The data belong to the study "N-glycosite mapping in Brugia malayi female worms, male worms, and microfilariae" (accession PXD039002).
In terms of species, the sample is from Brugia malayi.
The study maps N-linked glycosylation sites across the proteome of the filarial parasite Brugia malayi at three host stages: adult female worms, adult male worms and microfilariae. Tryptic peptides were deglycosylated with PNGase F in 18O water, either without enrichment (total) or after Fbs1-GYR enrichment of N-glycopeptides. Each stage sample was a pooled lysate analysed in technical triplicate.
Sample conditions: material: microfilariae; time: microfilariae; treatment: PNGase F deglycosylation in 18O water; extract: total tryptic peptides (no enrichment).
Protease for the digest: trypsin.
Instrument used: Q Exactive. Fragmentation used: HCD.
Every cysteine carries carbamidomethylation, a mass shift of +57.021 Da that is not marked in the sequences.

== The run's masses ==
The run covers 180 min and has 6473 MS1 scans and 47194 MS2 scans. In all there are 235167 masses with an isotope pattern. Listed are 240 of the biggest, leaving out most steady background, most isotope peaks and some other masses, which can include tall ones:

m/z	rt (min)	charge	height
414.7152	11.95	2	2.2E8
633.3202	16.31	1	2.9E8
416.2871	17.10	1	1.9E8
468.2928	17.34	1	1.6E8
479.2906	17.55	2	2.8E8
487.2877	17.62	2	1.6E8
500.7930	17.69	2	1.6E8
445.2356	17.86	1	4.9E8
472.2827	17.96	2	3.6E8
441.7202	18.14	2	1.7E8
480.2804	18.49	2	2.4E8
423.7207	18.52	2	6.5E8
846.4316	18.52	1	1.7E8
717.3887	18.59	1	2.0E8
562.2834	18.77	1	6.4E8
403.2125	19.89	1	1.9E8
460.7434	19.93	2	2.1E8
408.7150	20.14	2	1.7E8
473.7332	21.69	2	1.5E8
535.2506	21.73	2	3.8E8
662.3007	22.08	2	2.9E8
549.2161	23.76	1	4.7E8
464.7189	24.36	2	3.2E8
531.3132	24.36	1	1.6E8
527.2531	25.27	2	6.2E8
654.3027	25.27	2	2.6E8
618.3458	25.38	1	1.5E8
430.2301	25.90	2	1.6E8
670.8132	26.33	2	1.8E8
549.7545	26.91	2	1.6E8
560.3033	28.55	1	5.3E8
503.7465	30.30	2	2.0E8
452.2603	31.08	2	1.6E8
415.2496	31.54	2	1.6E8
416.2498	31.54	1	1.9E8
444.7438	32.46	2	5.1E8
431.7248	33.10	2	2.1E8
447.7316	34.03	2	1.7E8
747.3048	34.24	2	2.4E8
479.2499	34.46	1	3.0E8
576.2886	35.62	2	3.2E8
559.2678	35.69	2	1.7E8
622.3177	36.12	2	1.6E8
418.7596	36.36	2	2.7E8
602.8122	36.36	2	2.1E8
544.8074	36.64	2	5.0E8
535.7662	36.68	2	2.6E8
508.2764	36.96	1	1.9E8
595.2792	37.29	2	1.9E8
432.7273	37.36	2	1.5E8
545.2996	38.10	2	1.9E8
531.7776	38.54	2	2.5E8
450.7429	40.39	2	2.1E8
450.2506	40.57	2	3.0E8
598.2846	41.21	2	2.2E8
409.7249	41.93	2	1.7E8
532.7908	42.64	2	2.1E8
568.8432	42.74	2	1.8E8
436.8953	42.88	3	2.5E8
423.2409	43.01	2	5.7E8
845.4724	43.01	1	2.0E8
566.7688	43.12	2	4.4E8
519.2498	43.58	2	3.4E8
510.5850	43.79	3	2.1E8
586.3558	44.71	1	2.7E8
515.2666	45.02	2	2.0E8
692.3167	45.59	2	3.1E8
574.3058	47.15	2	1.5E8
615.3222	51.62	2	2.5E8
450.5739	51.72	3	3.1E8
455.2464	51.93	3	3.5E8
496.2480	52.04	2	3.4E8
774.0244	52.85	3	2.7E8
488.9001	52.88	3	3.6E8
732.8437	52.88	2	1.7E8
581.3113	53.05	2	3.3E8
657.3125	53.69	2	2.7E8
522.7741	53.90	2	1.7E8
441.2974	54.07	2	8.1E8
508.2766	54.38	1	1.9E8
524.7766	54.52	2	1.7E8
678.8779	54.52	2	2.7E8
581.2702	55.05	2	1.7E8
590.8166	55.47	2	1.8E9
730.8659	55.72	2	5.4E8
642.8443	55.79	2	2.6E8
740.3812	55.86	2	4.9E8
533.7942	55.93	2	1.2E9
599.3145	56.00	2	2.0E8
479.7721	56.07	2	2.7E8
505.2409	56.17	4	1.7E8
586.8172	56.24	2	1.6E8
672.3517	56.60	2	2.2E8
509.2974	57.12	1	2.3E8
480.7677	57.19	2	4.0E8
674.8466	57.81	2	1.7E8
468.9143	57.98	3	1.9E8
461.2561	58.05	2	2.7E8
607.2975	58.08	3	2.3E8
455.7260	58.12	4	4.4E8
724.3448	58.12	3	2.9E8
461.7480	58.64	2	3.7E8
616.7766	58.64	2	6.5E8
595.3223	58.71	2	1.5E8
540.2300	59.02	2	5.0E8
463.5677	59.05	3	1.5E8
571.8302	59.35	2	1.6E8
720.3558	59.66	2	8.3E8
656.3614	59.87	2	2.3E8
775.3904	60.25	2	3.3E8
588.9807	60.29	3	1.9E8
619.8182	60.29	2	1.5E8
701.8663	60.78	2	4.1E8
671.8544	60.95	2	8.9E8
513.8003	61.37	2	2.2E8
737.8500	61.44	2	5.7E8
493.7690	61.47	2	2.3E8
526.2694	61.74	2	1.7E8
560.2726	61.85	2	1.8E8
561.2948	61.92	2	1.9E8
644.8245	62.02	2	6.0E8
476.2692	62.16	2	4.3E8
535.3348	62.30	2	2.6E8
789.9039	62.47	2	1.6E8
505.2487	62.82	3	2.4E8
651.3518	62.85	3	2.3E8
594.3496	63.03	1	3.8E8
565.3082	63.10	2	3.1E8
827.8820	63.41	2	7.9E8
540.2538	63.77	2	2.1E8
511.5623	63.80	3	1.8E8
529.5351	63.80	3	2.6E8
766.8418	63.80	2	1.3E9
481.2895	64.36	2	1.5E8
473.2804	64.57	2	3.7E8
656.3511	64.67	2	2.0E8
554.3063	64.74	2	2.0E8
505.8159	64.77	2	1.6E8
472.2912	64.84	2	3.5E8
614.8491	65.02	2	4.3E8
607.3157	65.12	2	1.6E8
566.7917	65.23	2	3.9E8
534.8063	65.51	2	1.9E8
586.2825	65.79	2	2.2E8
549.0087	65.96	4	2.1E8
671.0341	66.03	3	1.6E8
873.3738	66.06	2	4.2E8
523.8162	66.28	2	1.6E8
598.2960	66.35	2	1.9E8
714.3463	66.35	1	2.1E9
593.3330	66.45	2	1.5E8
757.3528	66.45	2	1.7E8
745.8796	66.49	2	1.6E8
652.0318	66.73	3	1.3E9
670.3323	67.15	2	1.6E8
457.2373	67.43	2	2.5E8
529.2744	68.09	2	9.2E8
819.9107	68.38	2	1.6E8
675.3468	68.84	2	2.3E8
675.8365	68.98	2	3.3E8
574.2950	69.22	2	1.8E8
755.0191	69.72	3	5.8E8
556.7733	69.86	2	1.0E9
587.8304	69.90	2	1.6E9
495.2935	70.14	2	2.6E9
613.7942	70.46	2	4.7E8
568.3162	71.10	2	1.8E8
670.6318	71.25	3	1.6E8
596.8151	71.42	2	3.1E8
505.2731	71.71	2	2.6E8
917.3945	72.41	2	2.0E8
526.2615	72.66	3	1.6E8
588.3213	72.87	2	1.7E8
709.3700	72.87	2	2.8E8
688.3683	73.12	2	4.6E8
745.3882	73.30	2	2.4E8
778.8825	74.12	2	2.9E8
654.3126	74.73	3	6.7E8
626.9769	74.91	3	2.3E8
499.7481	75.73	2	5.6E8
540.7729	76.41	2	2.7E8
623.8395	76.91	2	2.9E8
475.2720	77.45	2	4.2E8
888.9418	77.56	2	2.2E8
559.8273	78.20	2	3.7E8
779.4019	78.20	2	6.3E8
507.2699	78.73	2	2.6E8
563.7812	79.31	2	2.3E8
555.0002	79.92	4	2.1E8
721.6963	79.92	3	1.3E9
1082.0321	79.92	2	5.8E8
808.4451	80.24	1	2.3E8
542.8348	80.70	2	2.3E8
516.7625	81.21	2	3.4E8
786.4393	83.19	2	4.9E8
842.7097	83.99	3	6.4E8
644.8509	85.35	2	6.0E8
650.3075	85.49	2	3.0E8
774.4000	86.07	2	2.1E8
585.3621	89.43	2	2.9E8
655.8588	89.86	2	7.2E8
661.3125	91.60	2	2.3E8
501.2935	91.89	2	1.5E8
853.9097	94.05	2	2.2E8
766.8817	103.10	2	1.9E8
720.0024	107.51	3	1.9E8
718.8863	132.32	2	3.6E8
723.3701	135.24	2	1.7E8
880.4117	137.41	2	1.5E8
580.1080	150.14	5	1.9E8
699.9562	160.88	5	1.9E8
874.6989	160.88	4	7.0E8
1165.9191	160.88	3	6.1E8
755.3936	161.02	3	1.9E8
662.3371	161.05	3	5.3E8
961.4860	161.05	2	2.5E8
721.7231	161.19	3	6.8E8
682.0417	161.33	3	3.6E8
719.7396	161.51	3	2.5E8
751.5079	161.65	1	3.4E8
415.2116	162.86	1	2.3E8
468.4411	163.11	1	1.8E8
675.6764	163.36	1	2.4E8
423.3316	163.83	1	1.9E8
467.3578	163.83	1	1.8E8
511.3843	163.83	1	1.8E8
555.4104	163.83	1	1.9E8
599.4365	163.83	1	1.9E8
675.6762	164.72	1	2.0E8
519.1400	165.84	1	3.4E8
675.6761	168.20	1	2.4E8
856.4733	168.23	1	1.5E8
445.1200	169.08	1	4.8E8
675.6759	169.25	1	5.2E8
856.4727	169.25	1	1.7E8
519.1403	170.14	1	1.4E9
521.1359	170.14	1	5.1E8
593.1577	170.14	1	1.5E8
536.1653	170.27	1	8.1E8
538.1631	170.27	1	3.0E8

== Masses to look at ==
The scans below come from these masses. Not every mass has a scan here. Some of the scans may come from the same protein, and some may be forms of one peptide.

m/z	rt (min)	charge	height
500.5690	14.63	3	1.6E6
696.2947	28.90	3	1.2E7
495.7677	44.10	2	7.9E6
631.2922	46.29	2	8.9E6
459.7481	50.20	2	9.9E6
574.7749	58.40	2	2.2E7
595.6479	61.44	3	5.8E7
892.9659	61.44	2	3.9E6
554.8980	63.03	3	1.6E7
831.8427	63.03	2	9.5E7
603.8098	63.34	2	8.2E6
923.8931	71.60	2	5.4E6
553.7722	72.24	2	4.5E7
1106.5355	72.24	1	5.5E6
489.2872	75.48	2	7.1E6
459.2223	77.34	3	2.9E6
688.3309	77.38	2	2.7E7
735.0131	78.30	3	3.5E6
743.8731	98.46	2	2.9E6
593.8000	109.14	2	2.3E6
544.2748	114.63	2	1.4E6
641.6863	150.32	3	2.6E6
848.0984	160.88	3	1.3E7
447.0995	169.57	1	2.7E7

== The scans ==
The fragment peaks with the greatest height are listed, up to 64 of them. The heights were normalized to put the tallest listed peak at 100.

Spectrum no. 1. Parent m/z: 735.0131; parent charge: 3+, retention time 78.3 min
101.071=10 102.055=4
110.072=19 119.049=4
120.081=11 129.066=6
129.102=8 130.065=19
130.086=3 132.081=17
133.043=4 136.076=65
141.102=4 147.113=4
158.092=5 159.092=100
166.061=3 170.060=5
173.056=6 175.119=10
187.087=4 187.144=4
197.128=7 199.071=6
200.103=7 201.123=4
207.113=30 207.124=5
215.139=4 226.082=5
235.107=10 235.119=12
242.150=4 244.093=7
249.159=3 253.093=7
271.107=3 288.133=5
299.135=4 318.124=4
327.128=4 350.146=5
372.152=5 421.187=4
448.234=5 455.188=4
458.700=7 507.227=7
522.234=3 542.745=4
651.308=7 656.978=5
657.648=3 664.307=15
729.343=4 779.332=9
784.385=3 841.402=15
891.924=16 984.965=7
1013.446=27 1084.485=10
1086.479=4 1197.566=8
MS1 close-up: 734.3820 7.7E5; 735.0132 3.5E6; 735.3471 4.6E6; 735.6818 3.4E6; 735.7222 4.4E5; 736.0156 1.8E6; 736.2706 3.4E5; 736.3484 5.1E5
Peaks accounted for:
175.119	y1 +R
448.234	y3 +IC
664.307	y5 +SE
779.332	y6 +D
458.700	y7^2+ +H
1013.446	y8 +P
507.227	y8^2+
1084.485	y9 +A
542.745	y9^2+
1197.566	y10 +L
841.402	y15^2+
891.924	y16^2+ +T
984.965	y17^2+ +W
656.978	y17^3+
235.107	b2 +AY
421.187	b3 +W
522.234	b4 +T
158.092	y1-17
318.124	y2-17
207.113	a2
729.343	parent-17^3+
129.066	int(GA)
173.056	int(N(deam)G)
200.103	int(AQ)
207.124	int(PH-28)
235.119	int(PH)
242.150	int(QI)
244.093	int(N(deam)GA)
253.093	int(HD)
288.133	int(WT)
350.146	int(PHD)
372.152	int(N(deam)GAQ)
101.071	immonium Q
102.055	immonium E
110.072	immonium H
133.043	immonium C(cam)
136.076	immonium Y
159.092	immonium W
Peptide: AYWTN(deam)GAQILAPHDSEICR (0.70); alternatively AYWTNGAQ(deam)ILAPHDSEICR (0.10); alternatively another sequence or form (0.20)
From: Phosphoglucomutase/phosphomannomutase, C-terminal domain containing protein (A0A5S6PTA1), if the peptide is right

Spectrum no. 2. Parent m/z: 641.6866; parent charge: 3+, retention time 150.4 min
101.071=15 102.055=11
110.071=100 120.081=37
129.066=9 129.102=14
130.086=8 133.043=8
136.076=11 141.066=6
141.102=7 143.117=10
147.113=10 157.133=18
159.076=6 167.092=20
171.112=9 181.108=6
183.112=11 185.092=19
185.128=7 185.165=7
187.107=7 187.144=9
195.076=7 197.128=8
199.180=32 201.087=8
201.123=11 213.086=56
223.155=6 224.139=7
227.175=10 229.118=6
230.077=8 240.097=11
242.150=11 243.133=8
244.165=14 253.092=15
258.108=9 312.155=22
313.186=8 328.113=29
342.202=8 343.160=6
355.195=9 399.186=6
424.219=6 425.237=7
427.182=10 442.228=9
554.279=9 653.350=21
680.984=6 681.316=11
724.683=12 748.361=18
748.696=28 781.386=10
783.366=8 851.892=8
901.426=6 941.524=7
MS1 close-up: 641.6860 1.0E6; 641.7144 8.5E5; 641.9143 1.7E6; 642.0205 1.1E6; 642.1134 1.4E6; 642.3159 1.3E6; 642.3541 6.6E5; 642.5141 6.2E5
Peaks accounted for:
147.113	y1 +K
244.165	y2 +P
187.107	y3^2+ +E
941.524	y8
242.150	b2 +QL
313.186	b3 +A
442.228	b4 +E
129.102	y1-18
130.086	y1-17
355.195	y3-18
224.139	b2-18
424.219	b4-18
101.071	a1
102.055	immonium E
Peptide: QLAELEQAVIDNLLEPK (0.90)
From: Phosphoglucomutase/phosphomannomutase, C-terminal domain containing protein (A0A5S6PTA1)

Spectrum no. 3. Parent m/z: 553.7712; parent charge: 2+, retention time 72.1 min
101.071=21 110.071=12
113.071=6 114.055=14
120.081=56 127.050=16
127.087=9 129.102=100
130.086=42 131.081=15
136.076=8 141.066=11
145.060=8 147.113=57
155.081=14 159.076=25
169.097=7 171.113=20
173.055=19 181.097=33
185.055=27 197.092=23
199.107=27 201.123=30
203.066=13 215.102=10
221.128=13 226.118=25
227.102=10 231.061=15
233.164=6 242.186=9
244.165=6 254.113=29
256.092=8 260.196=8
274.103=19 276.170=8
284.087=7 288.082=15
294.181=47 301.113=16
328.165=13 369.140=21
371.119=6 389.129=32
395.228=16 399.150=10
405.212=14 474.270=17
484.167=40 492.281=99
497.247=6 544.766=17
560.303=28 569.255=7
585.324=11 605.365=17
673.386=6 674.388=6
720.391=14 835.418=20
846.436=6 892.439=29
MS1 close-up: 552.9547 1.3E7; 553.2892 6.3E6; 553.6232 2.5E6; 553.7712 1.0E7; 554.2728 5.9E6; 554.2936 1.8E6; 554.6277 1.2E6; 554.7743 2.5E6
Peaks accounted for:
147.113	y1 +K
294.181	y2 +F
395.228	y3 +T
492.281	y4 +P
605.365	y5 +I
720.391	y6 +D
835.418	y7 +D
892.439	y8 +G
497.247	y9^2+ +T
114.055	b1 +(ac)-A
215.102	b2 +T
129.102	y1-18
130.086	y1-17
276.170	y2-18
474.270	y4-18
197.092	b2-18
254.113	b3-18
369.140	b4-18
484.167	b5-18
544.766	parent-18^2+
131.081	int(TG-28)
141.066	int(TG-18)
145.060	int(GD-28)
159.076	int(TG)
171.113	int(PT-28)
173.055	int(GD)
181.097	int(PT-18)
199.107	int(PT)
203.066	int(DD-28)
231.061	int(DD)
256.092	int(TGD-18)
274.103	int(TGD)
288.082	int(GDD)
389.129	int(TGDD)
120.081	immonium F
Peptide: (ac)-ATGDDIPTFK (0.99)
From: GTP-binding nuclear protein Ran (Bm1_44725, P38542)

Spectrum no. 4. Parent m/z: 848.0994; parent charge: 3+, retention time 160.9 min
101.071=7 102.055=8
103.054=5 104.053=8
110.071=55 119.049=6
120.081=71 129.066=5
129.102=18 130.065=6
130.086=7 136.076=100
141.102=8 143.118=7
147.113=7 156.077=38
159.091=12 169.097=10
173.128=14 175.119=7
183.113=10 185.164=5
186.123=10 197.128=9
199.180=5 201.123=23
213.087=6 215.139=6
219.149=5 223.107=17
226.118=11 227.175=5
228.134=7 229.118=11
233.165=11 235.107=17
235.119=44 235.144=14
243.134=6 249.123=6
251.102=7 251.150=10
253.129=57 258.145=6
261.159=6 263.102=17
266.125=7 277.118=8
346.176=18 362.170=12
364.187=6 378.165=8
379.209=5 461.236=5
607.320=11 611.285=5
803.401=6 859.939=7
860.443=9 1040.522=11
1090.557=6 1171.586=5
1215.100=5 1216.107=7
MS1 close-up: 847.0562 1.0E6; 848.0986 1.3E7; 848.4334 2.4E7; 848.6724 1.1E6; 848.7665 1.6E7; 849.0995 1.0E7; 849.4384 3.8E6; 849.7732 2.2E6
Peaks accounted for:
156.077	y1 +H
253.129	y2 +P
803.401	y13^2+
859.939	y14^2+ +L
1040.522	y17^2+ +DFV
1171.586	y19^2+ +YV
1215.100	y20^2+ +S
201.123	b2 +IS
364.187	b3 +Y
235.119	y2-18
183.113	b2-18
346.176	b3-18
173.128	a2
199.180	int(IL-28)
213.087	int(DP)
215.139	int(EL-28)
223.107	int(SY-28)
227.175	int(IL)
229.118	int(LD)
233.165	int(LF-28)
235.107	int(DF-28)
243.134	int(EL)
249.123	int(FE-28)
251.102	int(SY)
251.150	int(IH)
261.159	int(LF)
263.102	int(DF)
266.125	int(HQ)
277.118	int(FE)
362.170	int(VDF)
378.165	int(YVD)
379.209	int(IHQ)
461.236	int(VDFV)
101.071	immonium Q
102.055	immonium E
110.071	immonium H
120.081	immonium F
136.076	immonium Y
860.443	y14^2+ iso1
Peptide: ISYVDFVLFEELDIHQILDPH (0.90)
From: Glutathione S-transferase (Bma-gst-1, A0A0H5S7P0)

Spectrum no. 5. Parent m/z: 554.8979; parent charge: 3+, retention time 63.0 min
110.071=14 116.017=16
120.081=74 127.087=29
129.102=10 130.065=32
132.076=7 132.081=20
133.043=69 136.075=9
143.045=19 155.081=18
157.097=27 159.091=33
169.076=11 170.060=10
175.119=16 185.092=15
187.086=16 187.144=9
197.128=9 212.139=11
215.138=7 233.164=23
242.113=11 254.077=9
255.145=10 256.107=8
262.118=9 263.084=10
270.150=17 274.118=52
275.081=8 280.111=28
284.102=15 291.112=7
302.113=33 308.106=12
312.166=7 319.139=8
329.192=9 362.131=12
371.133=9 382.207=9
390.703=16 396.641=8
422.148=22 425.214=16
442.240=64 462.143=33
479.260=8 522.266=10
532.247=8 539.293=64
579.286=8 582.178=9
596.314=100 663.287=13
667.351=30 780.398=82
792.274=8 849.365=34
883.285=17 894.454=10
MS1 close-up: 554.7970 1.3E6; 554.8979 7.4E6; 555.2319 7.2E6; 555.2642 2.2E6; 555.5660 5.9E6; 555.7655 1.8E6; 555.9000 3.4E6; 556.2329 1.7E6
Peaks accounted for:
175.119	y1 +R
329.192	y3 +GP
442.240	y4 +P(ox)
539.293	y5 +P
270.150	y5^2+
596.314	y6 +G
667.351	y7 +A
780.398	y8 +P(ox)
390.703	y8^2+
302.113	b2 +DW
462.143	b3 +C
883.285	b6 +FNC
255.145	y2-17
312.166	y3-17
425.214	y4-17
522.266	y5-17
579.286	y6-17
284.102	b2-18
274.118	a2
127.087	int(GP-28)
155.081	int(GP)
157.097	int(P(ox)A-28)
185.092	int(P(ox)A)
242.113	int(P(ox)AG)
262.118	int(FN)
275.081	int(NC)
280.111	int(CF-28)
308.106	int(CF)
422.148	int(CFN)
582.178	int(CFNC)
120.081	immonium F
133.043	immonium C(cam)
159.091	immonium W
Peptide: DWCFNCP(ox)AGPP(ox)GPR (0.90)
From: Bm11071 (bma-col-181, A0A0K0IQI8)

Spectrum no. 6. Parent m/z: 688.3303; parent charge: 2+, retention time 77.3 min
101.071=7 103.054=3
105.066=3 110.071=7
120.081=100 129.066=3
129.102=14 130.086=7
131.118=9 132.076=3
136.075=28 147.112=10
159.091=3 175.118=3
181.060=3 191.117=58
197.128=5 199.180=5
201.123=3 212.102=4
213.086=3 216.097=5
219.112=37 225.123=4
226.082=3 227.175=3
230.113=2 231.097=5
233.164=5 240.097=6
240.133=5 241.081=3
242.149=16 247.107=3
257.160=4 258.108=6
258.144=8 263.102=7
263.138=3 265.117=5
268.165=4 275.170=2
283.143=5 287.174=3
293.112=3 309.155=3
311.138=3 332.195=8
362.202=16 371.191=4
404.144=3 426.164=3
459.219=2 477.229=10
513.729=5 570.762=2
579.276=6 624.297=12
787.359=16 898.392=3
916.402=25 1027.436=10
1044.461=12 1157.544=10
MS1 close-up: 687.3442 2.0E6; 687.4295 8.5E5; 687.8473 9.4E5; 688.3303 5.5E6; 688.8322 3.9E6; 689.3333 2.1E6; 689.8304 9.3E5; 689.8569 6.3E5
Peaks accounted for:
147.112	y1 +K
275.170	y2 +Q
362.202	y3 +S
477.229	y4 +D
624.297	y5 +F
787.359	y6 +Y
916.402	y7 +E
1044.461	y8 +Q
1157.544	y9 +L
579.276	y9^2+
219.112	b2 +AF
332.195	b3 +L
129.102	y1-18
130.086	y1-17
257.160	y2-18
258.144	y2-17
459.219	y4-18
898.392	y7-18
1027.436	y8-17
513.729	y8-18^2+
570.762	y9-17^2+
191.117	a2
216.097	int(SQ)
230.113	int(QE-28)
240.097	int(QE-18)
242.149	int(LQ)
258.108	int(QE)
263.102	int(FD)
265.117	int(EY-28)
283.143	int(YF-28)
293.112	int(EY)
311.138	int(YF)
371.191	int(LQE)
426.164	int(YFD)
101.071	immonium Q
120.081	immonium F
136.075	immonium Y
Peptide: AFLQEYFDSQK (0.99)
From: 40S ribosomal protein S12 (bma-rps-12, A0A0J9XLT0)

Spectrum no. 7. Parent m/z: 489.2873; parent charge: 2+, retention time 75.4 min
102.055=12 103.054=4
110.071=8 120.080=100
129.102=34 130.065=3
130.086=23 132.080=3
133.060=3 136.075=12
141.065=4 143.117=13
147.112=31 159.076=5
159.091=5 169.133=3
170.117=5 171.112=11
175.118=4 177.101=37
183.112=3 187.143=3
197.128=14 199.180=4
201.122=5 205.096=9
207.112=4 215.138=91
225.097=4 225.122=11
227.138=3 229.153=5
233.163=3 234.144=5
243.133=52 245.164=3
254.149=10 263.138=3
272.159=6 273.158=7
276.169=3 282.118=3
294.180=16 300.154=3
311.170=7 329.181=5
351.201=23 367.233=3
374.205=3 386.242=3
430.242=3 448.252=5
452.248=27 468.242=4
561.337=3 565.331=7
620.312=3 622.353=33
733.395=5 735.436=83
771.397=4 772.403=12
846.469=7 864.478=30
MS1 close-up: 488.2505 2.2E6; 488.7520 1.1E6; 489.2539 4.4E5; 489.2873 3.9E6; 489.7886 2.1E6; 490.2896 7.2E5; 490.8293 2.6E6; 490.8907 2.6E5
Peaks accounted for:
147.112	y1 +K
294.180	y2 +F
351.201	y3 +G
452.248	y4 +T
565.331	y5 +L
622.353	y6 +G
735.436	y7 +L
864.478	y8 +E
243.133	b2 +IE
129.102	y1-18
130.086	y1-17
276.169	y2-18
846.469	y8-18
225.122	b2-18
215.138	a2
141.065	int(TG-18)
143.117	int(LG-28)
159.076	int(TG)
171.112	int(LG)
177.101	int(GF-28)
205.096	int(GF)
254.149	int(GLT-18)
272.159	int(GLT)
300.154	int(ELG)
329.181	int(GLTG)
102.055	immonium E
120.080	immonium F
Peptide: IELGLTGFK (0.99)
From: Phosphoglucomutase/phosphomannomutase, C-terminal domain containing protein (A0A5S6PTA1)

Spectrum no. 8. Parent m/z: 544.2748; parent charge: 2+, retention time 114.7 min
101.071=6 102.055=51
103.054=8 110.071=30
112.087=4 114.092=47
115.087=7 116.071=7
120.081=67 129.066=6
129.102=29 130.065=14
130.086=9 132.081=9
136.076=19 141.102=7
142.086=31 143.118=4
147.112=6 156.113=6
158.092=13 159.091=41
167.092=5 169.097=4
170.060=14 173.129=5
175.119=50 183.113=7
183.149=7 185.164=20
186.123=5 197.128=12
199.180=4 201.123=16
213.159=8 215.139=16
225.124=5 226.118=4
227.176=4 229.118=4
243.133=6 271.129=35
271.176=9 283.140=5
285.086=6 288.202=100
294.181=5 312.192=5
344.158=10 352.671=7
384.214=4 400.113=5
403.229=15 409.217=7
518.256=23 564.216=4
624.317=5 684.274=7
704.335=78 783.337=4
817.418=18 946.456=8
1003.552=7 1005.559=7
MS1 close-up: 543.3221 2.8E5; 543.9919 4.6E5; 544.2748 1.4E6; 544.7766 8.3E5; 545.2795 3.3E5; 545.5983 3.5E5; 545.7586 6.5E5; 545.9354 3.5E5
Peaks accounted for:
175.119	y1 +R
288.202	y2 +L
403.229	y3 +D
518.256	y4 +D
704.335	y5 +W
352.671	y5^2+
817.418	y6 +I
409.217	y6^2+
946.456	y7 +E
142.086	b1 +(ac)-V
271.129	b2 +E
384.214	b3 +I
158.092	y1-17
271.176	y2-17
344.158	y5-17^2+
114.092	a1
243.133	a2
201.123	int(DL-28)
229.118	int(DL)
102.055	immonium E
112.087	immonium R-17
159.091	immonium W
Peptide: (ac)-VEIWDDLR (0.99)
From: Golgi SNAP receptor complex member 1 (Bma-gos-28, A0A4E9F2X5)

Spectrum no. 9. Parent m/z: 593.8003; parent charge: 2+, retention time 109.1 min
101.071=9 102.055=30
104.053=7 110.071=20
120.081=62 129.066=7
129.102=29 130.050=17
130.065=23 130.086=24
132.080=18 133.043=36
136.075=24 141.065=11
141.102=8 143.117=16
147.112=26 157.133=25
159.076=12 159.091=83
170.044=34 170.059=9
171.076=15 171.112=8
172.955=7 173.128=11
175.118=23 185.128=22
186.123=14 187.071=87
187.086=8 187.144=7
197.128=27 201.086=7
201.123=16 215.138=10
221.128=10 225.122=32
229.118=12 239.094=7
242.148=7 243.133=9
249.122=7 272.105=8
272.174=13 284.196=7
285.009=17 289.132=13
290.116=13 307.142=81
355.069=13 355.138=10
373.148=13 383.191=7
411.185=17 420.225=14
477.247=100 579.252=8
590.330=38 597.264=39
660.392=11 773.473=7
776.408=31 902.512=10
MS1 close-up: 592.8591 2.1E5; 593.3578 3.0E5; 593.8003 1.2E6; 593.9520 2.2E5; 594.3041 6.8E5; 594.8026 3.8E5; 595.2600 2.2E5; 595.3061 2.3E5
Peaks accounted for:
147.112	y1 +K
307.142	y2 +C
420.225	y3 +L
477.247	y4 +G
590.330	y5 +I
776.408	y6 +W
225.122	b2 +(pyro)-QL
411.185	b4 +GE
597.264	b5 +W
129.102	y1-18
130.086	y1-17
289.132	y2-18
290.116	y2-17
579.252	b5-18
197.128	a2
383.191	a4
284.196	int(IGL)
355.138	int(GEW-18)
373.148	int(GEW)
101.071	immonium Q
102.055	immonium E
133.043	immonium C(cam)
159.091	immonium W
Peptide: (pyro)-QLGEWIGLCK (0.99)
From: 40S ribosomal protein S12 (bma-rps-12, A0A0J9XLT0)

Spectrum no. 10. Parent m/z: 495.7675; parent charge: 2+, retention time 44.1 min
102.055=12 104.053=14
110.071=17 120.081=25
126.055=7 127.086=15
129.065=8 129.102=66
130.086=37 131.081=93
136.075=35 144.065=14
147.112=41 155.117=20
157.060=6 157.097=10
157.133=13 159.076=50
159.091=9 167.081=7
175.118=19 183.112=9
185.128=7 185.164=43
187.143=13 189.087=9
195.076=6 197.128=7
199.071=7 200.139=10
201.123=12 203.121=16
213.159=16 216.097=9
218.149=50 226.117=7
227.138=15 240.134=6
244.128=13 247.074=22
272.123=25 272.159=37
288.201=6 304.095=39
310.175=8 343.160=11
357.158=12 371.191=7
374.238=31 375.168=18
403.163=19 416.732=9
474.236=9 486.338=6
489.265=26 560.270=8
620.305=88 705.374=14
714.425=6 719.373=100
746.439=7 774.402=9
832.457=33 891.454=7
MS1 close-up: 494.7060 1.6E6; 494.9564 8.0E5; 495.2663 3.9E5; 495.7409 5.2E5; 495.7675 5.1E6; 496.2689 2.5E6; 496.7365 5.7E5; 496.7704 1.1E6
Peaks accounted for:
147.112	y1 +K
218.149	y2 +A
374.238	y4 +GV
489.265	y5 +D
620.305	y6 +M
719.373	y7 +V
832.457	y8 +I
416.732	y8^2+
159.076	b2 +SA
272.159	b3 +I
129.102	y1-18
130.086	y1-17
200.139	y2-18
201.123	y2-17
131.081	a2
157.097	int(GV)
157.133	int(AI-28)
185.128	int(AI)
185.164	int(IV-28)
213.159	int(IV)
247.074	int(MD)
272.123	int(DGV)
304.095	int(MDG)
343.160	int(DGVA)
403.163	int(VMDG)
104.053	immonium M
Peptide: SAIVMDGVAK (0.99)
From: 40S ribosomal protein S12 (bma-rps-12, A0A0J9XLT0)

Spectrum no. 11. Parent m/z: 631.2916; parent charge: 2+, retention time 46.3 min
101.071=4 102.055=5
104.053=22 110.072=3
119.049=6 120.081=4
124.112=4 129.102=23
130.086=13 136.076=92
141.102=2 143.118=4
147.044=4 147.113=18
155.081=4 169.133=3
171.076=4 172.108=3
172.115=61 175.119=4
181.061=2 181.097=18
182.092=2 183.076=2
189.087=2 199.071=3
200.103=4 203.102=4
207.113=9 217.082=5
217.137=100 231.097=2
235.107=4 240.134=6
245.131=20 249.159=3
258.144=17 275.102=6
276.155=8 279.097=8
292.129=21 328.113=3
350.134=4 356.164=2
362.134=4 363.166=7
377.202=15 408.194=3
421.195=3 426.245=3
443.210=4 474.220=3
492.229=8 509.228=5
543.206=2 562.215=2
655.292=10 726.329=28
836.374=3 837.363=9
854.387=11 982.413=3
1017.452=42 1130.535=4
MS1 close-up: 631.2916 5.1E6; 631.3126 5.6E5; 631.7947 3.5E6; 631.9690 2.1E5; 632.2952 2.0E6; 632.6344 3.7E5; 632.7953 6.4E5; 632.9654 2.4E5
Peaks accounted for:
147.113	y1 +K
276.155	y2 +E
377.202	y3 +T
492.229	y4 +D
655.292	y5 +Y
726.329	y6 +A
854.387	y7 +Q
1017.452	y8 +Y
509.228	y8^2+
1130.535	y9 +I
245.131	b2 +MI
408.194	b3 +Y
129.102	y1-18
130.086	y1-17
258.144	y2-18
474.220	y4-18
836.374	y7-18
837.363	y7-17
217.137	a2
172.108	int(QA-28)
189.087	int(DT-28)
199.071	int(DT-18)
200.103	int(QA)
203.102	int(TE-28)
207.113	int(AY-28)
217.082	int(DT)
231.097	int(TE)
235.107	int(AY)
279.097	int(YD)
292.129	int(YQ)
350.134	int(AYD)
363.166	int(YQA)
101.071	immonium Q
102.055	immonium E
104.053	immonium M
136.076	immonium Y
Peptide: MIYQAYDTEK (0.99)
From: Glutathione S-transferase (Bma-gst-1, A0A0H5S7P0)

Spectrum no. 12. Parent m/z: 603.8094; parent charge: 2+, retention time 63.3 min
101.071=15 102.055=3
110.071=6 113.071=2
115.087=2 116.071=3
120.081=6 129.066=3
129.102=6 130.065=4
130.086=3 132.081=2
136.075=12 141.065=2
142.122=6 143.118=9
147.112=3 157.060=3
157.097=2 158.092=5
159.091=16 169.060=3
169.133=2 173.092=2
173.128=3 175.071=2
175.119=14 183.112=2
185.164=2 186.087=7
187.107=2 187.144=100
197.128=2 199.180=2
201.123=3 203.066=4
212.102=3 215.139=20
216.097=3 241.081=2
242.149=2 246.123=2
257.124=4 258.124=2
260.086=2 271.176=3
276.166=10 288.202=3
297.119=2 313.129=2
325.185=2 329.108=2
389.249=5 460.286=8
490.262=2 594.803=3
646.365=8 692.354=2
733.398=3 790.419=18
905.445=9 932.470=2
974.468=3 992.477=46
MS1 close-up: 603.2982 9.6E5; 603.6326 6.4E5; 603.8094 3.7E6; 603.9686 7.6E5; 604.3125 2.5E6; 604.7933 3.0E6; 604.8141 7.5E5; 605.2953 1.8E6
Peaks accounted for:
175.119	y1 +R
288.202	y2 +I
389.249	y3 +T
460.286	y4 +A
646.365	y5 +W
733.398	y6 +S
790.419	y7 +G
905.445	y8 +D
992.477	y9 +S
215.139	b2 +TL
158.092	y1-17
271.176	y2-17
974.468	y9-18
197.128	b2-18
187.144	a2
594.803	parent-18^2+
173.092	int(AT)
173.128	int(LS-28)
175.071	int(SD-28)
183.112	int(LS-18)
201.123	int(LS)
203.066	int(SD)
258.124	int(WA)
260.086	int(SDG)
159.091	immonium W
Peptide: TLSDGSWATIR (0.99)
From: Phosphoglucomutase/phosphomannomutase, C-terminal domain containing protein (A0A5S6PTA1)

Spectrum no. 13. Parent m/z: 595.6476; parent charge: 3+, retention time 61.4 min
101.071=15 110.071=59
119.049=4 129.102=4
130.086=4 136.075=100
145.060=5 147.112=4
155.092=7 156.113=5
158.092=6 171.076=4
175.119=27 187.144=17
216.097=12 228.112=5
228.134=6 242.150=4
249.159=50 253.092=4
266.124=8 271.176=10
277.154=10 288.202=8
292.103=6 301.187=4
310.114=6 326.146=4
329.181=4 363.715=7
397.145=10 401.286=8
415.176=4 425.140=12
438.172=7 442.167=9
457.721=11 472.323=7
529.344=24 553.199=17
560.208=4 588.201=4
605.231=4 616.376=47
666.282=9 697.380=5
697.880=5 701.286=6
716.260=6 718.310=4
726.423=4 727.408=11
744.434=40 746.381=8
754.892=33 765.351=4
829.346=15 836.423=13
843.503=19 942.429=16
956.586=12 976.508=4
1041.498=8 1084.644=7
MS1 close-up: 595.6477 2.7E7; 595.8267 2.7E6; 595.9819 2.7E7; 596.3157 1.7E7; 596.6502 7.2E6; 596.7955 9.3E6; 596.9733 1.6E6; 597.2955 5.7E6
Peaks accounted for:
175.119	y1 +R
288.202	y2 +L
401.286	y3 +I
472.323	y4 +A
529.344	y5 +G
616.376	y6 +S
744.434	y7 +Q
843.503	y8 +V
956.586	y9 +I
1084.644	y10 +Q
697.380	y13^2+ +GDH
754.892	y14^2+ +D
836.423	y15^2+ +Y
277.154	b2 +LY
701.286	b6
829.346	b7 +Q
415.176	b7^2+
942.429	b8 +I
1041.498	b9 +V
158.092	y1-17
271.176	y2-17
726.423	y7-18
727.408	y7-17
363.715	y7-18^2+
746.381	y14-17^2+
249.159	a2
145.060	int(SG)
216.097	int(QS)
228.134	int(VQ)
242.150	int(QI)
253.092	int(DH)
266.124	int(HQ)
310.114	int(GDH)
329.181	int(SGAI)
425.140	int(DGDH)
438.172	int(GDHQ)
101.071	immonium Q
110.071	immonium H
136.075	immonium Y
697.880	y13^2+ iso1
Peptide: LYDGDHQIVQSGAILR (0.99)
From: Glutathione S-transferase (Bma-gst-1, A0A0H5S7P0)

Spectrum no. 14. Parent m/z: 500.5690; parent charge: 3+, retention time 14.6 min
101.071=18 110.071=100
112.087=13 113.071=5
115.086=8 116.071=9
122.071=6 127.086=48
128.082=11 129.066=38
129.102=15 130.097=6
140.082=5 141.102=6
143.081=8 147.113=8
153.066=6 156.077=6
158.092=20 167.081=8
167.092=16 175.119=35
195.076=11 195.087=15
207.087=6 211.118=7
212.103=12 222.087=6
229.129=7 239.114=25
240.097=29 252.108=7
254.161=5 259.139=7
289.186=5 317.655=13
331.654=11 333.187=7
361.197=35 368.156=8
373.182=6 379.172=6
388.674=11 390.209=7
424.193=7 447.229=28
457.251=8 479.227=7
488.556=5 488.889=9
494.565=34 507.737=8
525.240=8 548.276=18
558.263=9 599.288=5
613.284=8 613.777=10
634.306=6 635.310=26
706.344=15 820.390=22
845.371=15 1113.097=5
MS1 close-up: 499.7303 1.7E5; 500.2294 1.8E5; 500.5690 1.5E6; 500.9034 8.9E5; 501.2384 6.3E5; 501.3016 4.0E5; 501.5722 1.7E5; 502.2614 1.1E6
Peaks accounted for:
175.119	y1 +R
390.209	y3 +NT
447.229	y4 +G
548.276	y5 +T
635.310	y6 +S
706.344	y7 +A
820.390	y8 +N
479.227	y9^2+ +H
507.737	y10^2+ +G
558.263	y11^2+ +T
158.092	y1-17
259.139	y2-17
373.182	y3-17
613.284	y12-18^2+
613.777	y12-17^2+
239.114	b2-18
240.097	b2-17
368.156	b3-17
525.240	b5-18
331.654	b6-18^2+
388.674	b7-18^2+
424.193	b8-18^2+
101.071	a1
229.129	a2
494.565	parent-18^3+
167.092	int(GH-28)
195.087	int(GH)
252.108	int(HN)
110.071	immonium H
112.087	immonium R-17
Peptide: QQQTGHNASTGNTR (0.99)
From: Secretory carrier-associated membrane protein (Bma-scm-1, A0A0I9N795)

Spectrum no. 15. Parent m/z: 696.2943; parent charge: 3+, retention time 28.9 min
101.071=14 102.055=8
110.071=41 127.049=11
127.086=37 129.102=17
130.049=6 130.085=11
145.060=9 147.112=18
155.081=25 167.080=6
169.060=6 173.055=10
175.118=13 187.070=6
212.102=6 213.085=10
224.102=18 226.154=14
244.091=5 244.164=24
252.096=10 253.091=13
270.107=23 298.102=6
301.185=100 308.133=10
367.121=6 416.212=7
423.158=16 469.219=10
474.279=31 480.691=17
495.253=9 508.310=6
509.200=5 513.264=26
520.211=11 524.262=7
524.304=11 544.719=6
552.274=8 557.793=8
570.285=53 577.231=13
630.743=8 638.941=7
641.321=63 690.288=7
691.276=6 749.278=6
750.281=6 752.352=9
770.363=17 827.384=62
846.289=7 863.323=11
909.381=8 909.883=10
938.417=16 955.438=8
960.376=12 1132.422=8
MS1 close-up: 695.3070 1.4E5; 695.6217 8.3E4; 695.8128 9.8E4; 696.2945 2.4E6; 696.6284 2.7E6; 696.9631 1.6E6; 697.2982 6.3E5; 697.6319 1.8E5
Peaks accounted for:
147.112	y1 +K
244.164	y2 +P
301.185	y3 +G
416.212	y4 +D
513.264	y5 +P
570.285	y6 +G
641.321	y7 +A
770.363	y8 +E
827.384	y9 +G
955.438	y10 +Q
909.381	y19^2+
638.941	y20^3+ +P
173.055	b2 +DG
270.107	b3 +P
577.231	b6 +P(ox)GH
749.278	b8 +DG
960.376	b10 +PN
480.691	b10^2+
509.200	b11^2+ +G
1132.422	b12 +D
630.743	b13^2+ +Q
129.102	y1-18
130.085	y1-17
226.154	y2-18
495.253	y5-18
552.274	y6-18
752.352	y8-18
938.417	y10-17
469.219	y10-18^2+
252.096	b3-18
750.281	b16-18^2+
145.060	a2
690.288	parent-18^3+
127.086	int(GP-28)
155.081	int(GP)
169.060	int(GE-18)
187.070	int(GE)
212.102	int(PN)
213.085	int(PD)
244.091	int(DQ)
253.091	int(HD)
308.133	int(P(ox)GH)
423.158	int(P(ox)GHD)
520.211	int(PP(ox)GHD)
101.071	immonium Q
102.055	immonium E
110.071	immonium H
909.883	y19^2+ iso1
Peptide: DGPP(ox)GHDGPNGDQGEAGPDGPK (0.75); alternatively another sequence or form (0.25)
From: Bm11071 (bma-col-181, A0A0K0IQI8), if the peptide is right

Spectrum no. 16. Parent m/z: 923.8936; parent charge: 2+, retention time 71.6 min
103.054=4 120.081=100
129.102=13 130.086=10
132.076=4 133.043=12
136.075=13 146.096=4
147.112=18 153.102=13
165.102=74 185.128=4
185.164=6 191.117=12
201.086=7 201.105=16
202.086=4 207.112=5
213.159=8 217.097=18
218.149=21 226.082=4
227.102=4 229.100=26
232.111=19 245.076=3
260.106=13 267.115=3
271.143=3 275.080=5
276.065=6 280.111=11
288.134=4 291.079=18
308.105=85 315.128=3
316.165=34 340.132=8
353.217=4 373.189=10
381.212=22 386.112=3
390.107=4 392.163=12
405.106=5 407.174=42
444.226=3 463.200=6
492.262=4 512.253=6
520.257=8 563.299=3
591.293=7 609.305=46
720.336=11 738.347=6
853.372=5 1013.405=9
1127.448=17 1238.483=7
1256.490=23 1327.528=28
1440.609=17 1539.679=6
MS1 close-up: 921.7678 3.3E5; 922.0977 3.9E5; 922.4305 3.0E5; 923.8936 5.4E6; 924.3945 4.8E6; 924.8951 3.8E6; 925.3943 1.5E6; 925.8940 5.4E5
Peaks accounted for:
147.112	y1 +K
218.149	y2 +A
381.212	y3 +Y
512.253	y4 +M
609.305	y5 +P
738.347	y6 +E
853.372	y7 +D
1013.405	y8 +C
1127.448	y9 +N
1256.490	y10 +E
1327.528	y11 +A
1440.609	y12 +L
1539.679	y13 +V
308.105	b2 +FC
407.174	b3 +V
520.257	b4 +L
591.293	b5 +A
720.336	b6 +E
1238.483	b10
129.102	y1-18
130.086	y1-17
280.111	a2
492.262	a4
563.299	a5
185.128	int(LA)
185.164	int(VL-28)
201.086	int(AE)
201.105	int(PM-28)
213.159	int(VL)
227.102	int(EP)
229.100	int(PM)
232.111	int(CV-28)
245.076	int(DE)
260.106	int(CV)
275.080	int(NC)
276.065	int(CD)
315.128	int(AEN)
373.189	int(CVL)
390.107	int(NCD)
392.163	int(PMY)
405.106	int(CDE)
444.226	int(CVLA)
463.200	int(PMYA)
120.081	immonium F
133.043	immonium C(cam)
136.075	immonium Y
Peptide: FCVLAENCDEPMYAK (0.99)
From: 40S ribosomal protein S12 (bma-rps-12, A0A0J9XLT0)

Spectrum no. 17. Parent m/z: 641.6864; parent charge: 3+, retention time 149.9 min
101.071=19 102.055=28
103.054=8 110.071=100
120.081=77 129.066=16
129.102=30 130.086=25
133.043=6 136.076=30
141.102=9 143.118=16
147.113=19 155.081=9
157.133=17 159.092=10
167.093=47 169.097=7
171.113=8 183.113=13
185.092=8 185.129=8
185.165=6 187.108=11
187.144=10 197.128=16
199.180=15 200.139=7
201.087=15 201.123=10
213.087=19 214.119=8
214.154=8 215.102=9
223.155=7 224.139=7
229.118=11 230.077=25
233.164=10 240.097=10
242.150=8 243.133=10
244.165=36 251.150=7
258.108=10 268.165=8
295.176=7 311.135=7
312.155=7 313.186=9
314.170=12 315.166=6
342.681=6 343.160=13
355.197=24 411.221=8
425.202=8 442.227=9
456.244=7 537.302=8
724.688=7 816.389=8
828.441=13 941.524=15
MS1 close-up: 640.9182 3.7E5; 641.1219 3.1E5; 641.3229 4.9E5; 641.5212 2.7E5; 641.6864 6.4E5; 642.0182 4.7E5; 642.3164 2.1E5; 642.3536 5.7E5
Same precursor as scan 2. Recurring here: that scan's b2, b3, b4, y1, y2, y3^2+ and y8.
Peaks accounted for:
147.113	y1 +K
244.165	y2 +P
187.108	y3^2+ +E
828.441	y7
941.524	y8 +I
242.150	b2 +QL
313.186	b3 +A
442.227	b4 +E
129.102	y1-18
130.086	y1-17
355.197	y3-18
224.139	b2-18
295.176	b3-18
425.202	b4-17
537.302	b5-18
101.071	a1
214.154	a2
314.170	int(LAE)
343.160	int(IDN)
456.244	int(IDNL)
102.055	immonium E
Peptide: QLAELEQAVIDNLLEPK (0.99)
From: Phosphoglucomutase/phosphomannomutase, C-terminal domain containing protein (A0A5S6PTA1)

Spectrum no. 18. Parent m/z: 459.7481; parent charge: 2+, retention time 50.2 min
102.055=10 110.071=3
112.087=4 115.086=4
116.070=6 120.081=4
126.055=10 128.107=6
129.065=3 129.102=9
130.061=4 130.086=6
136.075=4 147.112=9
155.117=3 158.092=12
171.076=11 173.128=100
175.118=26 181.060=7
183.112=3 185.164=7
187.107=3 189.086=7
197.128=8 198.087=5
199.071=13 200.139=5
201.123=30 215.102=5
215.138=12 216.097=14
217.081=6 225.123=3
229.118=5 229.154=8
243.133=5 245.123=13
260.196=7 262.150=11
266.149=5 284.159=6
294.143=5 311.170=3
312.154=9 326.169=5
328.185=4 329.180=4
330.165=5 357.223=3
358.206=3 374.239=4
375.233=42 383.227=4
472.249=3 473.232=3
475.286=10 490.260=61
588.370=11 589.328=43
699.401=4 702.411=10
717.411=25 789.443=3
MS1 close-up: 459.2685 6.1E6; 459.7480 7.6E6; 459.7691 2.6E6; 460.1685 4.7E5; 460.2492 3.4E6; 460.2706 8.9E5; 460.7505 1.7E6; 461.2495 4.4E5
Peaks accounted for:
175.118	y1 +R
262.150	y2 +S
375.233	y3 +L
490.260	y4 +D
589.328	y5 +V
702.411	y6 +I
789.443	y7 +S
217.081	b2 +ES
330.165	b3 +I
158.092	y1-17
245.123	y2-17
357.223	y3-18
358.206	y3-17
472.249	y4-18
473.232	y4-17
199.071	b2-18
312.154	b3-18
102.055	a1
189.086	a2
173.128	int(SI-28)
183.112	int(SI-18)
187.107	int(VD-28)
201.123	int(SI)
215.102	int(VD)
229.118	int(DL)
328.185	int(IVD)
112.087	immonium R-17
Peptide: ESIVDLSR (0.99)
From: U6 snRNA-associated Sm-like protein LSm7 (bma-lsm-7, A0A0J9XPL7)

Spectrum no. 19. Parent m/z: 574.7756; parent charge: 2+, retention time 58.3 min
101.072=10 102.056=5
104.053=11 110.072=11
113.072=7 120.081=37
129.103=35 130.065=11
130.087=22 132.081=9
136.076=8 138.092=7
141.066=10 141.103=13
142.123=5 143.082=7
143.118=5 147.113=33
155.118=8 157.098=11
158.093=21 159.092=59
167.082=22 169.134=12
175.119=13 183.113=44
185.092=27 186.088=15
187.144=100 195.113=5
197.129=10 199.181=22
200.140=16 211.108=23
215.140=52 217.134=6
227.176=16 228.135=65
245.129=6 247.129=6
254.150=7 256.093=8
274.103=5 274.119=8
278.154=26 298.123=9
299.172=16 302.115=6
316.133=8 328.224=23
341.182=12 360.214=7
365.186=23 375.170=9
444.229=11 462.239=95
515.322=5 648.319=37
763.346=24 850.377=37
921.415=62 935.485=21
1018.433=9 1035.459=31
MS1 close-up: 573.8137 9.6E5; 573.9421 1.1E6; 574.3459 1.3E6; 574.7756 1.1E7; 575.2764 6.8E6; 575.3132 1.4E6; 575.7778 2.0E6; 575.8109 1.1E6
Peaks accounted for:
147.113	y1 +K
278.154	y2 +M
365.186	y3 +S
462.239	y4 +P
648.319	y5 +W
763.346	y6 +D
850.377	y7 +S
921.415	y8 +A
1035.459	y9 +N
228.135	b2 +IN
299.172	b3 +A
129.103	y1-18
130.087	y1-17
444.229	y4-18
1018.433	y9-17
211.108	b2-17
200.140	a2
157.098	int(PS-28)
158.093	int(NA-28)
167.082	int(PS-18)
185.092	int(PS)
186.088	int(NA)
256.093	int(ASD-18)
274.103	int(ASD)
274.119	int(DW-28)
298.123	int(PSM-18)
302.115	int(DW)
316.133	int(PSM)
104.053	immonium M
159.092	immonium W
Peptide: INASDWPSMK (0.99)
From: Glutathione S-transferase (Bma-gst-1, A0A0H5S7P0)

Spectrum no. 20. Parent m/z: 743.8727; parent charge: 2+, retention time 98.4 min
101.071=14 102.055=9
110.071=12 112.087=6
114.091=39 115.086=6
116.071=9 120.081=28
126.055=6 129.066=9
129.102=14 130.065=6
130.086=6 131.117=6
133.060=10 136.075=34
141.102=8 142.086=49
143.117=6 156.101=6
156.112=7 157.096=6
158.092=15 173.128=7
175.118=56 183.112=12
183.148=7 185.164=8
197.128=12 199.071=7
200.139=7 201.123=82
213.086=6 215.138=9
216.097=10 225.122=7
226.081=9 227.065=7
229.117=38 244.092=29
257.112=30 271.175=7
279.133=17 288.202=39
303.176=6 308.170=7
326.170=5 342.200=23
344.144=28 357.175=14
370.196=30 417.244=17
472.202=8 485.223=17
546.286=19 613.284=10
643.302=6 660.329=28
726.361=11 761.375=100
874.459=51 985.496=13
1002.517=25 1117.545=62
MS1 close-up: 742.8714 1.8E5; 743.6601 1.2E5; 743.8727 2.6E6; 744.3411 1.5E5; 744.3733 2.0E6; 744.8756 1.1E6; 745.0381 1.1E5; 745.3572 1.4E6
Peaks accounted for:
175.118	y1 +R
288.202	y2 +I
417.244	y3 +E
546.286	y4 +E
660.329	y5 +N
761.375	y6 +T
874.459	y7 +L
1002.517	y8 +Q
1117.545	y9 +D
142.086	b1 +(ac)-V
257.112	b2 +D
370.196	b3 +I
485.223	b4 +D
613.284	b5 +Q
726.361	b6 +L
158.092	y1-17
271.175	y2-17
643.302	y5-17
985.496	y8-17
114.091	a1
229.117	a2
342.200	a3
197.128	int(LT-18)
215.138	int(LT)
216.097	int(TN)
244.092	int(DQ)
344.144	int(DID)
357.175	int(IDQ)
472.202	int(DIDQ)
101.071	immonium Q
102.055	immonium E
112.087	immonium R-17
Peptide: (ac)-VDIDQLTNEEIR (0.99)
From: Bm5037 (Bm5037, A0A0H5SSD3)

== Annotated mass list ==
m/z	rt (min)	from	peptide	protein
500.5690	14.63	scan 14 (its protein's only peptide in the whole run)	QQQTGHNASTGNTR	Bma-scm-1 (rests on one peptide)
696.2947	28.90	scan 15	DGPP(ox)GHDGPNGDQGEAGPDGPK (uncertain)	bma-col-181, if the peptide is right
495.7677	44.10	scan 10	SAIVMDGVAK	bma-rps-12
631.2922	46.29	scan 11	MIYQAYDTEK	Bma-gst-1
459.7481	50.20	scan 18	ESIVDLSR	bma-lsm-7
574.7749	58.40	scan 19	INASDWPSMK	Bma-gst-1
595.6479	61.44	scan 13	LYDGDHQIVQSGAILR	Bma-gst-1
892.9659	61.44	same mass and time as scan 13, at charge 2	LYDGDHQIVQSGAILR	Bma-gst-1
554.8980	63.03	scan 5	DWCFNCP(ox)AGPP(ox)GPR	bma-col-181
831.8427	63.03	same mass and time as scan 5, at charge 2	DWCFNCP(ox)AGPP(ox)GPR	bma-col-181
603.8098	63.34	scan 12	TLSDGSWATIR	Phosphoglucomutase/phosphomannomutase, C-terminal domain containing protein (A0A5S6PTA1)
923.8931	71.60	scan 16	FCVLAENCDEPMYAK	bma-rps-12
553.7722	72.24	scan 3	(ac)-ATGDDIPTFK	Bm1_44725
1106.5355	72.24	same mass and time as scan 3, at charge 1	(ac)-ATGDDIPTFK	Bm1_44725
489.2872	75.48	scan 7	IELGLTGFK	Phosphoglucomutase/phosphomannomutase, C-terminal domain containing protein (A0A5S6PTA1)
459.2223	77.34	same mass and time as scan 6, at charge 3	AFLQEYFDSQK	bma-rps-12
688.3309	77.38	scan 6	AFLQEYFDSQK	bma-rps-12
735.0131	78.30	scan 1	AYWTN(deam)GAQILAPHDSEICR (uncertain)	Phosphoglucomutase/phosphomannomutase, C-terminal domain containing protein (A0A5S6PTA1), if the peptide is right
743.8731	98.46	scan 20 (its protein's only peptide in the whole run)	(ac)-VDIDQLTNEEIR	Bm5037 (A0A0H5SSD3) (rests on one peptide)
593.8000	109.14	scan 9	(pyro)-QLGEWIGLCK	bma-rps-12
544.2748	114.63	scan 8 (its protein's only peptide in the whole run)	(ac)-VEIWDDLR	Bma-gos-28 (rests on one peptide)
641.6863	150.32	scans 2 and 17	QLAELEQAVIDNLLEPK	Phosphoglucomutase/phosphomannomutase, C-terminal domain containing protein (A0A5S6PTA1)
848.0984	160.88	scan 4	ISYVDFVLFEELDIHQILDPH	Bma-gst-1
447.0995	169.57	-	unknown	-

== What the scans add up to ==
- Scans 2, 7, 12 and 17: 3 peptides of Phosphoglucomutase/phosphomannomutase, C-terminal domain containing protein (A0A5S6PTA1). These scans cover residues 377-385, 526-536 and 567-583 of its 591 residues. Scan 1 may belong here too.
- Scans 4, 11, 13 and 19: 4 peptides of Glutathione S-transferase (Bma-gst-1, A0A0H5S7P0). These scans cover residues 33-42, 53-68, 104-113 and 147-167 of its 208 residues.
- Scans 6, 9, 10 and 16: 4 peptides of 40S ribosomal protein S12 (bma-rps-12, A0A0J9XLT0). These scans cover residues 38-47, 63-77, 98-107 and 136-146 of its 148 residues.